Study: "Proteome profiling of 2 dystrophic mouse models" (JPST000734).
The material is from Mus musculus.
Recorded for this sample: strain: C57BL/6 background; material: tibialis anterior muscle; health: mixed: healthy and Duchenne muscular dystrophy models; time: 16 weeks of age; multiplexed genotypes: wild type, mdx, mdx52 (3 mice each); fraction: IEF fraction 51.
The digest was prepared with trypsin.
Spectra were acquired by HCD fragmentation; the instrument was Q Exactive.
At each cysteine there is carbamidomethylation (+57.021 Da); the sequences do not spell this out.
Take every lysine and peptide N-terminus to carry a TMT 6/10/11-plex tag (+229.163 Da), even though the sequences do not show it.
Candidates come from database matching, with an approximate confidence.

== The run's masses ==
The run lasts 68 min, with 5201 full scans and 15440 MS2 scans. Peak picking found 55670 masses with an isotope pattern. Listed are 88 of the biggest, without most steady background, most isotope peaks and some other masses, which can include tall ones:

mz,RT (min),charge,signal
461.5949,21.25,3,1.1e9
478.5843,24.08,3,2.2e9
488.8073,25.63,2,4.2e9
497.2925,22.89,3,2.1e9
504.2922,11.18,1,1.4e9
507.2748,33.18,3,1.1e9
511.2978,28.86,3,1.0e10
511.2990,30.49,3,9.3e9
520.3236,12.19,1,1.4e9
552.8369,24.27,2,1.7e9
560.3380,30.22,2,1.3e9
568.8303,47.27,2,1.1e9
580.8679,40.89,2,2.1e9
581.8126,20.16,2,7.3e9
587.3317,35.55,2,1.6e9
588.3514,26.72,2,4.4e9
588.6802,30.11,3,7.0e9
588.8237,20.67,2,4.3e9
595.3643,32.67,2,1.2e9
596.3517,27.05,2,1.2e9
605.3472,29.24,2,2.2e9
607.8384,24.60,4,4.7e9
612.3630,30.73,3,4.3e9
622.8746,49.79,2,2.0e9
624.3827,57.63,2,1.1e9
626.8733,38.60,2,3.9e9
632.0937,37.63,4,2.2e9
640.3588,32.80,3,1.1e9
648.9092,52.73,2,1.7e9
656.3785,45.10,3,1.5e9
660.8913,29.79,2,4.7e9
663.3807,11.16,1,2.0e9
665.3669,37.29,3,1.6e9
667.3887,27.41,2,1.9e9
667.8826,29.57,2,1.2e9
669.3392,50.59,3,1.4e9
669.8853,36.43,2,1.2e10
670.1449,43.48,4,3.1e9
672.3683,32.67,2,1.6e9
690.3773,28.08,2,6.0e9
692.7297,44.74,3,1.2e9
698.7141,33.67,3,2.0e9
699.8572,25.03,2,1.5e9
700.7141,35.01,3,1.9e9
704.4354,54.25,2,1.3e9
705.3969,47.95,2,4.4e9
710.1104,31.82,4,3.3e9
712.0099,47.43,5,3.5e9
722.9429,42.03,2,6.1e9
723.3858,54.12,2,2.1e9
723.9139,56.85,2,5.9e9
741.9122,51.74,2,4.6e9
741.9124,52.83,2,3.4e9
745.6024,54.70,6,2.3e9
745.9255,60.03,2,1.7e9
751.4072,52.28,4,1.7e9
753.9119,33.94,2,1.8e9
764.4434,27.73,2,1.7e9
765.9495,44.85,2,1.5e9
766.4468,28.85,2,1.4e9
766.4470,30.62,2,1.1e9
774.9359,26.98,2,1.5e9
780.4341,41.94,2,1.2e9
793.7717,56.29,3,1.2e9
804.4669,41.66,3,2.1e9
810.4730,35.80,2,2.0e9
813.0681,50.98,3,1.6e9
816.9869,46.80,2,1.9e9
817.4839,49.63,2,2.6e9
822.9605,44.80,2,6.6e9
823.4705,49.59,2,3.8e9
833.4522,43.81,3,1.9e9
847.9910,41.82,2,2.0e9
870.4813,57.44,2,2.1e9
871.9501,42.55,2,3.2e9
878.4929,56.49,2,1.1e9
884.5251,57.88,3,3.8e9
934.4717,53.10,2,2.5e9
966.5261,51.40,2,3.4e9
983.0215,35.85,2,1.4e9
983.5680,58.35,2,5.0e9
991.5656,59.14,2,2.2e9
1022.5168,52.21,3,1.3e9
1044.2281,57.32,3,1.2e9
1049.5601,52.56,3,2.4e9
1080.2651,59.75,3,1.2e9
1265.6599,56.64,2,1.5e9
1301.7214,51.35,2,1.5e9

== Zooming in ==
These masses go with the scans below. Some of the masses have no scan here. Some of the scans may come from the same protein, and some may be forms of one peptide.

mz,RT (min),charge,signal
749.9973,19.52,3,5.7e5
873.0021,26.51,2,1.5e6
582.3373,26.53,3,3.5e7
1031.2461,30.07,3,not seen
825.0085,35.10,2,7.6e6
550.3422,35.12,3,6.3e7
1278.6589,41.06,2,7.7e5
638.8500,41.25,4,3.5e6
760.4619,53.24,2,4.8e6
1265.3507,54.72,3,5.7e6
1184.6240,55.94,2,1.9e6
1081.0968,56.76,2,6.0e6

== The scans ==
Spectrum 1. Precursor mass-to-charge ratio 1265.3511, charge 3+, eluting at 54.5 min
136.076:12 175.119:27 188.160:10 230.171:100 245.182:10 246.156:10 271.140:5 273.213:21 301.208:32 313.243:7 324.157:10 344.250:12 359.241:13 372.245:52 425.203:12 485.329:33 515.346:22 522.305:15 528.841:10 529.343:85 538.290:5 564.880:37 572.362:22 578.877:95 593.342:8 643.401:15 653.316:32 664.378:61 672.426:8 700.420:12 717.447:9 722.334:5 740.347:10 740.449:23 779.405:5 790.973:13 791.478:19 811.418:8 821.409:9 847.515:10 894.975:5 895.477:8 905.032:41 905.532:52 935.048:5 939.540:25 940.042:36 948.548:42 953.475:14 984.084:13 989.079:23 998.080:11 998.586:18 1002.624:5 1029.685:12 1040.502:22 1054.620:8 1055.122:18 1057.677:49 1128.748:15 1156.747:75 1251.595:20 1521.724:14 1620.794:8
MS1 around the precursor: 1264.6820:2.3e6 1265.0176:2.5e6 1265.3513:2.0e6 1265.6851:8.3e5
Potential peptides:
- AALSAGKVPPETIDSVIVGNVM[+15.9949]QSSSDAAYLAR at M+2 (prob. 0.98)
Fragment ions: 175.12 (y1); 246.16 (y2); 359.24 (y3); 522.31 (y4); 593.34 (y5); 664.38 (y6); 779.41 (y7); 953.48 (y9); 1040.50 (y10); 301.21 (b1); 372.25 (b2); 485.33 (b3); 572.36 (b4); 643.40 (b5); 700.42 (b6); 1057.68 (b7); 529.34 (b7(2+)); 1156.75 (b8); 578.88 (b8(2+)); 740.45 (b11(2+)); 790.97 (b12(2+)); 847.52 (b13(2+)); 905.03 (b14(2+)); 948.55 (b15(2+)); 998.08 (b16(2+)); 1054.62 (b17(2+)); 1251.60 (y12-CH4SO); 1521.72 (y15-CH4SO); 1620.79 (y16-CH4SO); 939.54 (b15-H2O(2+)); 940.04 (b15-NH3(2+)); 989.08 (b16-H2O(2+)); 273.21 (a1); 344.25 (a2); 672.43 (a6); 1029.69 (a7); 1128.75 (a8); 271.14 (internal-VGN); 324.16 (internal-PPE); 425.20 (internal-PPET); 538.29 (internal-PPETI); 653.32 (internal-PPETID); 136.08 (immonium Y); 230.17 (cleaved tag); 791.48 (b12(2+) M+1); 905.53 (b14(2+) M+1); 998.59 (b16(2+) M+1); 1055.12 (b17(2+) M+1)

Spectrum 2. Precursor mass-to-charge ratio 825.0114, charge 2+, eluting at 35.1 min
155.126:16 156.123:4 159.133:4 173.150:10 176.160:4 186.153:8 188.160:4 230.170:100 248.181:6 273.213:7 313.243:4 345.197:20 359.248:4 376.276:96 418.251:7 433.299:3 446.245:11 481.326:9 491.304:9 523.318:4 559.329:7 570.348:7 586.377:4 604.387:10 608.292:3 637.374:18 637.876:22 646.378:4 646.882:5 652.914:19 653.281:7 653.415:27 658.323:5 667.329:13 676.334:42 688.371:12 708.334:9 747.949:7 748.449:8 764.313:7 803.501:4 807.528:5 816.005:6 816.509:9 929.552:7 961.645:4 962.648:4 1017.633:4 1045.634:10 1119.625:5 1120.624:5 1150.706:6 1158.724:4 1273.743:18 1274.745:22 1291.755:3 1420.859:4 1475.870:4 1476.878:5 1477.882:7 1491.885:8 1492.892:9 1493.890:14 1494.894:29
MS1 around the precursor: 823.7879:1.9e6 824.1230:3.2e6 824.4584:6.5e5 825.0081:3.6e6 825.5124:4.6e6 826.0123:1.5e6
Potential peptides:
- DTLEKIDK (prob. 0.99)
Fragment ions: 376.28 (y1); 491.30 (y2); 604.39 (y3); 961.65 (y4); 481.33 (y4(2+)); 652.91 (y7(2+)); 345.20 (b1); 446.25 (b2); 559.33 (b3); 688.37 (b4); 1045.63 (b5); 523.32 (b5(2+)); 1158.72 (b6); 1273.74 (b7); 637.37 (b7(2+)); 359.25 (y1-NH3); 586.38 (y3-H2O); 418.25 (a2); 1017.63 (a5); 816.01 (prec-H2O(2+)); 230.17 (cleaved tag); 637.88 (b7(2+) M+1); 653.42 (y7(2+) M+1); 816.51 (prec-H2O(2+) M+1); 962.65 (y4 M+1); 1274.75 (b7 M+1)

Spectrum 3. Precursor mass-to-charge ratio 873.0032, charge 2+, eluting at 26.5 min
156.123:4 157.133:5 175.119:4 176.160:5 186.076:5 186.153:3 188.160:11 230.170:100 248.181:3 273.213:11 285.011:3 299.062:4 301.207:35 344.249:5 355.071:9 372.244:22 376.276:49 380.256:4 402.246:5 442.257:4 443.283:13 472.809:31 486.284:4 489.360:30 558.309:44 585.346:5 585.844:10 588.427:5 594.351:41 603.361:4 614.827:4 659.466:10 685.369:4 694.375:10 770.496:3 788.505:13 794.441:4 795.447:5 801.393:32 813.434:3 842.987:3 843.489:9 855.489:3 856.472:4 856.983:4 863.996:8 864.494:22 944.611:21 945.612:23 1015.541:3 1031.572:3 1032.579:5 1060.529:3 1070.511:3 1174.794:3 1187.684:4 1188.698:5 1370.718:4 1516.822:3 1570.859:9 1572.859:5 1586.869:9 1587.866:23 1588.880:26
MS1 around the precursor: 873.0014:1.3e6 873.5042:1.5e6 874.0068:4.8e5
Potential peptides:
- AAADQDREAVLK (prob. 0.99)
Fragment ions: 376.28 (y1); 489.36 (y2); 588.43 (y3); 659.47 (y4); 788.51 (y5); 944.61 (y6); 472.81 (y6(2+)); 1187.68 (y8); 594.35 (y8(2+)); 301.21 (b1); 372.24 (b2); 443.28 (b3); 558.31 (b4); 801.39 (b6); 685.37 (b11(2+)); 770.50 (y5-H2O); 585.35 (y8-H2O(2+)); 585.84 (y8-NH3(2+)); 273.21 (a1); 344.25 (a2); 864.00 (prec-H2O(2+)); 864.49 (prec-NH3(2+)); 230.17 (cleaved tag); 945.61 (y6 M+1)

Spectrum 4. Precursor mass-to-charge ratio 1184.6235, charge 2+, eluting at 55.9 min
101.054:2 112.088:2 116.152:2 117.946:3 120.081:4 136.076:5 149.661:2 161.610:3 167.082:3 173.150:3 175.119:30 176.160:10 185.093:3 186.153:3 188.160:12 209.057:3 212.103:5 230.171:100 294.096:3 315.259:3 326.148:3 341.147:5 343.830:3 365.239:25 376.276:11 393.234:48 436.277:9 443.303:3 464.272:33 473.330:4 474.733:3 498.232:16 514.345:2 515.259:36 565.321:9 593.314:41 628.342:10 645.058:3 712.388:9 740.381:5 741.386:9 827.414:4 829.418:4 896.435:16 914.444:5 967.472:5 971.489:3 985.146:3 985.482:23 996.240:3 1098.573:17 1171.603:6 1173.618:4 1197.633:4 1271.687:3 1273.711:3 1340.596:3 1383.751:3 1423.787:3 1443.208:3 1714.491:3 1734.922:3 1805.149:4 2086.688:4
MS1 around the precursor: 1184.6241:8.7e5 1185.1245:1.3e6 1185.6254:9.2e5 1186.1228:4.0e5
Potential peptides:
- YAEFSSALVSINQTIPNER (prob. 0.99)
Fragment ions: 175.12 (y1); 515.26 (y4); 628.34 (y5); 971.49 (y8); 1171.60 (y10); 1383.75 (y12); 393.23 (b1); 464.27 (b2); 593.31 (b3); 740.38 (b4); 827.41 (b5); 914.44 (b6); 985.48 (b7); 1098.57 (b8); 1197.63 (b9); 498.23 (y4-NH3); 896.44 (b6-H2O); 967.47 (b7-H2O); 365.24 (a1); 436.28 (a2); 565.32 (a3); 712.39 (a4); 212.10 (internal-PN); 341.15 (internal-PNE); 112.09 (immonium R-NH3); 120.08 (immonium F); 136.08 (immonium Y); 230.17 (cleaved tag)

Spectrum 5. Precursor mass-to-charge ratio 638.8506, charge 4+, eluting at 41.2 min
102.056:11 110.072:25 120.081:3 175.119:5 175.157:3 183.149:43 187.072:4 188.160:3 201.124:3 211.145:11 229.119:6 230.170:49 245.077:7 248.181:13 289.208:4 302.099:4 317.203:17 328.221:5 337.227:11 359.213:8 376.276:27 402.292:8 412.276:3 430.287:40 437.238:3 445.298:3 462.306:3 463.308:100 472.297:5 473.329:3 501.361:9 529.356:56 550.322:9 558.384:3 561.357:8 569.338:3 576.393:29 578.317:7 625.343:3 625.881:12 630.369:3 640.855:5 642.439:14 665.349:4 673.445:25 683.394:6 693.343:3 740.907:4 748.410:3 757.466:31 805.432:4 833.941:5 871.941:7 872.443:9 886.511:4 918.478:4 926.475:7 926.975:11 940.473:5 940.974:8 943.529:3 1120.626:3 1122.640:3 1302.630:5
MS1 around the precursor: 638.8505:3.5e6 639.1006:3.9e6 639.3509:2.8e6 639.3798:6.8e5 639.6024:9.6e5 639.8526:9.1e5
Potential peptides:
- SLVIDEGEDDLGRGGHPLSK (prob. 0.99)
Fragment ions: 376.28 (y1); 463.31 (y2); 576.39 (y3); 673.45 (y4); 337.23 (y4(2+)); 569.34 (y9(2+)); 625.88 (y10(2+)); 683.39 (y11(2+)); 740.91 (y12(2+)); 805.43 (y13(2+)); 833.94 (y14(2+)); 317.20 (b1); 430.29 (b2); 529.36 (b3); 642.44 (b4); 757.47 (b5); 886.51 (b6); 943.53 (b7); 1302.63 (b10); 871.94 (b15(2+)); 940.47 (b16(2+)); 445.30 (y2-H2O); 558.38 (y3-H2O); 328.22 (y4-H2O(2+)); 412.28 (b2-H2O); 289.21 (a1); 402.29 (a2); 501.36 (a3); 183.15 (internal-PL-CO); 187.07 (internal-EG); 201.12 (internal-LS); 211.15 (internal-PL); 229.12 (internal-ID); 245.08 (internal-DE); 302.10 (internal-DEG); 102.06 (immonium E); 110.07 (immonium H); 230.17 (cleaved tag); 872.44 (b15(2+) M+1); 940.97 (b16(2+) M+1)

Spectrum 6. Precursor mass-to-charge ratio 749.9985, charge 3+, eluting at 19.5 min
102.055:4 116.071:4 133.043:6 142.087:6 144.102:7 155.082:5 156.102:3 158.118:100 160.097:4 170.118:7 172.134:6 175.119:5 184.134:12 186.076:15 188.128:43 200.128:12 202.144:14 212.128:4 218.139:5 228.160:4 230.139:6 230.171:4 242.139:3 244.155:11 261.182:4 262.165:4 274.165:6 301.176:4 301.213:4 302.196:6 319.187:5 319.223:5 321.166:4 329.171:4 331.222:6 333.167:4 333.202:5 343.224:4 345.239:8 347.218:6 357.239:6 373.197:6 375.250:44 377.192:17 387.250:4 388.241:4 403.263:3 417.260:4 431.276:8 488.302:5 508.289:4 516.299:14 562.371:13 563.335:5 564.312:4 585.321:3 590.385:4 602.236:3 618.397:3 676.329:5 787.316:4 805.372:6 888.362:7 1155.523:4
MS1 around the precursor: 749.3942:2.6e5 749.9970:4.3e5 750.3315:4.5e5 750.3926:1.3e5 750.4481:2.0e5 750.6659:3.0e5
Potential peptides:
- TGQCECQPGITGQ[+0.9840]HCER (prob. 0.40)
- anything else (prob. 0.60)
Fragment ions: 175.12 (y1); 787.32 (y6); 888.36 (y7); 1155.52 (y10); 331.22 (b1); 388.24 (b2); 516.30 (b3); 676.33 (b4); 805.37 (b5); 488.30 (a3); 102.06 (immonium E); 133.04 (immonium C(cam)); 230.17 (cleaved tag)

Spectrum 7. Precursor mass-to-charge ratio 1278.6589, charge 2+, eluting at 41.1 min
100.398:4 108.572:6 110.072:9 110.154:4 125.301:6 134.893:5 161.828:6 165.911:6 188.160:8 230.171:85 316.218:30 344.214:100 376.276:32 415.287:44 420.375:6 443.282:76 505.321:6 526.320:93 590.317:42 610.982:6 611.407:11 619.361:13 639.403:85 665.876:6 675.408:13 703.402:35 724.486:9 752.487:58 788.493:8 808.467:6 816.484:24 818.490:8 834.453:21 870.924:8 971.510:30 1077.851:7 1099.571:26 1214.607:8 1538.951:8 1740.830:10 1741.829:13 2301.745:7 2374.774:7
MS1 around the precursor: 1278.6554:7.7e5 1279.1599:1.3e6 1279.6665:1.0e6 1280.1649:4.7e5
Potential peptides:
- NVM[+15.9949]LLPVGSADDGAHSQNEK (prob. 0.99)
Fragment ions: 376.28 (y1); 505.32 (y2); 619.36 (y3); 834.45 (y5); 971.51 (y6); 1099.57 (y8); 1214.61 (y9); 1740.83 (y15); 870.92 (y15(2+)); 344.21 (b1); 443.28 (b2); 590.32 (b3); 703.40 (b4); 816.48 (b5); 526.32 (b3-CH4SO); 639.40 (b4-CH4SO); 752.49 (b5-CH4SO); 316.22 (a1); 415.29 (a2); 675.41 (a4); 788.49 (a5); 110.07 (immonium H); 230.17 (cleaved tag); 1741.83 (y15 M+1)

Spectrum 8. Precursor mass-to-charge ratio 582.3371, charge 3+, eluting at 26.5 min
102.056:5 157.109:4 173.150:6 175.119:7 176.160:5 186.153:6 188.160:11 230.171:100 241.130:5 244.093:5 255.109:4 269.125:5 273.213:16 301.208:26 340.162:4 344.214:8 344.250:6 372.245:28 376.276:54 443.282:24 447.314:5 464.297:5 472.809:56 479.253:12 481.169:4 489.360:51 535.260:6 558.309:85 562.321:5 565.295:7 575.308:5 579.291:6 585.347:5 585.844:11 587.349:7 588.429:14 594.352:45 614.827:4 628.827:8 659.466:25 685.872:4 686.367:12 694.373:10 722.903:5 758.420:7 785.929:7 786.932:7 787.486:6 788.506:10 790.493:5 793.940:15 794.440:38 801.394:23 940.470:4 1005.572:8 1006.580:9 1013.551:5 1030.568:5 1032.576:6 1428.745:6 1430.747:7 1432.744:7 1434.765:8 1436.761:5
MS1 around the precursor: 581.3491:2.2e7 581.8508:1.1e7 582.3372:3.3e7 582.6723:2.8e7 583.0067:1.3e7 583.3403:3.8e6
Same neutral mass as scan 3, at another charge and at about the same time. Recurring here: that scan's b6, y1, y2, y3, y4, y5, y6(2+) and y8(2+).
Potential peptides:
- AAADQDREAVLK (prob. 0.99)
Fragment ions: 376.28 (y1); 489.36 (y2); 588.43 (y3); 659.47 (y4); 788.51 (y5); 472.81 (y6(2+)); 594.35 (y8(2+)); 722.90 (y11(2+)); 301.21 (b1); 372.25 (b2); 443.28 (b3); 558.31 (b4); 686.37 (b5); 801.39 (b6); 479.25 (b7(2+)); 579.29 (b9(2+)); 628.83 (b10(2+)); 464.30 (y6-NH3(2+)); 585.35 (y8-H2O(2+)); 585.84 (y8-NH3(2+)); 940.47 (b7-NH3); 535.26 (b8-NH3(2+)); 273.21 (a1); 344.25 (a2); 244.09 (internal-DQ); 102.06 (immonium E); 230.17 (cleaved tag)

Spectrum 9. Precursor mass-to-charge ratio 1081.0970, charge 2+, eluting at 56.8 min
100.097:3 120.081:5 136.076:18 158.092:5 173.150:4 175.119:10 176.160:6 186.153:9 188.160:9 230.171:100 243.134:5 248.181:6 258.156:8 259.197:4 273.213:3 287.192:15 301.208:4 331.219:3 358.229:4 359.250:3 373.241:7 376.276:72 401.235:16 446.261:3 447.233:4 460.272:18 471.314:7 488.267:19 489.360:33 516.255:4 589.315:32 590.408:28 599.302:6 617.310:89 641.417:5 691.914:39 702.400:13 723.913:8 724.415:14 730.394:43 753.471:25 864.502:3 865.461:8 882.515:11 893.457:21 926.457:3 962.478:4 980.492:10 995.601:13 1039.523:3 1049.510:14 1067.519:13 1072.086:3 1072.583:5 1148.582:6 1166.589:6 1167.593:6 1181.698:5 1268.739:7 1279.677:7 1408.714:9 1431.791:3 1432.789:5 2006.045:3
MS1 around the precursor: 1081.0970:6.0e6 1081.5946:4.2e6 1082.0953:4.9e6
Potential peptides:
- GNSEIYSSVLEYTLK (prob. 0.99)
Fragment ions: 376.28 (y1); 489.36 (y2); 590.41 (y3); 753.47 (y4); 882.52 (y5); 995.60 (y6); 1181.70 (y8); 1268.74 (y9); 1431.79 (y10); 287.19 (b1); 401.24 (b2); 488.27 (b3); 617.31 (b4); 730.39 (b5); 893.46 (b6); 980.49 (b7); 1067.52 (b8); 1166.59 (b9); 1279.68 (b10); 1408.71 (b11); 359.25 (y1-NH3); 864.50 (y5-H2O); 599.30 (b4-H2O); 962.48 (b7-H2O); 1049.51 (b8-H2O); 1148.58 (b9-H2O); 259.20 (a1); 373.24 (a2); 460.27 (a3); 589.32 (a4); 702.40 (a5); 865.46 (a6); 1039.52 (a8); 1072.09 (prec-H2O(2+)); 1072.58 (prec-NH3(2+)); 243.13 (internal-EI); 136.08 (immonium Y); 230.17 (cleaved tag); 1167.59 (b9 M+1); 1432.79 (y10 M+1)

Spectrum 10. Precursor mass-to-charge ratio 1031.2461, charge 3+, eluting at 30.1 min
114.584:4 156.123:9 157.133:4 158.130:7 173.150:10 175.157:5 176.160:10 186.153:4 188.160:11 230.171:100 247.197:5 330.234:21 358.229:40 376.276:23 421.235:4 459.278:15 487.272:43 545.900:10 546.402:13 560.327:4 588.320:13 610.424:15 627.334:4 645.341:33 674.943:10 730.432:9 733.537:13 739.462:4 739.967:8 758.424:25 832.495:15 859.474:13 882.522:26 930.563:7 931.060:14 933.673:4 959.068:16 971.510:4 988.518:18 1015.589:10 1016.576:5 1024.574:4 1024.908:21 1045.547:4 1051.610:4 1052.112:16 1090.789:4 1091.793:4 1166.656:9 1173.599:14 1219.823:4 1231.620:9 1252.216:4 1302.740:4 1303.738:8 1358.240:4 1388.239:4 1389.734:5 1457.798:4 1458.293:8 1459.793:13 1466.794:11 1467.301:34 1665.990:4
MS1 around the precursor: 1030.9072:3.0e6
Potential peptides:
- QETGITEGQGPVGEEEEKKK at M+2 (prob. 0.99)
Fragment ions: 376.28 (y1); 733.54 (y2); 1090.79 (y3); 545.90 (y3(2+)); 610.42 (y4(2+)); 674.94 (y5(2+)); 739.46 (y6(2+)); 832.50 (y8(2+)); 930.56 (y10(2+)); 959.07 (y11(2+)); 1051.61 (y13(2+)); 1166.66 (y15(2+)); 358.23 (b1); 487.27 (b2); 588.32 (b3); 645.34 (b4); 758.42 (b5); 859.47 (b6); 988.52 (b7); 1045.55 (b8); 1173.60 (b9); 1358.24 (y19-NH3(2+)); 627.33 (b4-H2O); 330.23 (a1); 459.28 (a2); 560.33 (a3); 730.43 (a5); 1024.57 (prec-H2O(3+)); 1024.91 (prec-NH3(3+)); 230.17 (cleaved tag); 546.40 (y3(2+) M+1); 739.97 (y6(2+) M+1); 931.06 (y10(2+) M+1); 1052.11 (y13(2+) M+1); 1091.79 (y3 M+1)

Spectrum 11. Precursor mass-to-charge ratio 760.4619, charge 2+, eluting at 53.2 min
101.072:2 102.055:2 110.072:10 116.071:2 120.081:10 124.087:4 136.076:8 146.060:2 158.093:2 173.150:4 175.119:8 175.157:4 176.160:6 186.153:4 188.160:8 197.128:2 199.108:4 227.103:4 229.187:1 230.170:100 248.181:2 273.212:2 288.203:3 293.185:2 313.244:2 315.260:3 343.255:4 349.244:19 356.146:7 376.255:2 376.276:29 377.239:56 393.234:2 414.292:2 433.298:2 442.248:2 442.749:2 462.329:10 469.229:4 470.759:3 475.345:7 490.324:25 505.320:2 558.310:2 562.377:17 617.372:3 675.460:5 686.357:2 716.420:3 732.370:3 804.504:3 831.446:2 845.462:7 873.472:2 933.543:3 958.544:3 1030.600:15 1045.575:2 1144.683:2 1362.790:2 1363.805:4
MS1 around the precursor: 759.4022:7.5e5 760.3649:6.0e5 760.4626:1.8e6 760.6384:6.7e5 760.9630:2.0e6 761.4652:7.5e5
Potential peptides:
- FLPEEISVK (prob. 0.99)
Fragment ions: 376.28 (y1); 475.35 (y2); 562.38 (y3); 675.46 (y4); 804.50 (y5); 933.54 (y6); 1030.60 (y7); 377.24 (b1); 490.32 (b2); 716.42 (b4); 845.46 (b5); 958.54 (b6); 1045.58 (b7); 349.24 (a1); 462.33 (a2); 199.11 (internal-PE-CO); 227.10 (internal-PE); 356.15 (internal-PEE); 469.23 (internal-LPEE); 102.06 (immonium E); 120.08 (immonium F); 230.17 (cleaved tag)

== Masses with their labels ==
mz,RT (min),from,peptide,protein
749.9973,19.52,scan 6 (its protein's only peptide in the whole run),TGQCECQPGITGQ[+0.9840]HCER (only a guess),"Lamc1, if the peptide is right (rests on one peptide)"
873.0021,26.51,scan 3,AAADQDREAVLK,Coq8a
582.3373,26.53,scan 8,AAADQDREAVLK,Coq8a
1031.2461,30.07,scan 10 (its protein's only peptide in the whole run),QETGITEGQGPVGEEEEKKK at M+2,Denr (rests on one peptide)
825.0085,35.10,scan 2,DTLEKIDK,Smyd1
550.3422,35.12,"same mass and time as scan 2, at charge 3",DTLEKIDK,Smyd1
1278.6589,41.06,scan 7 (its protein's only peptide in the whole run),NVM[+15.9949]LLPVGSADDGAHSQNEK,Cndp2 (rests on one peptide)
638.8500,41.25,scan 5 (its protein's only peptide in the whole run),SLVIDEGEDDLGRGGHPLSK,Ccs (rests on one peptide)
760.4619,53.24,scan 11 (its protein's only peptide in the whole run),FLPEEISVK,Hspb6 (rests on one peptide)
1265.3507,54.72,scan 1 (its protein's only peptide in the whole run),AALSAGKVPPETIDSVIVGNVM[+15.9949]QSSSDAAYLAR at M+2,Acaa2 (rests on one peptide)
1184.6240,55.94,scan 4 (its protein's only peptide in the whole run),YAEFSSALVSINQTIPNER,Vps52 (rests on one peptide)
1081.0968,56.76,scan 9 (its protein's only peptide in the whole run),GNSEIYSSVLEYTLK,Ky (rests on one peptide)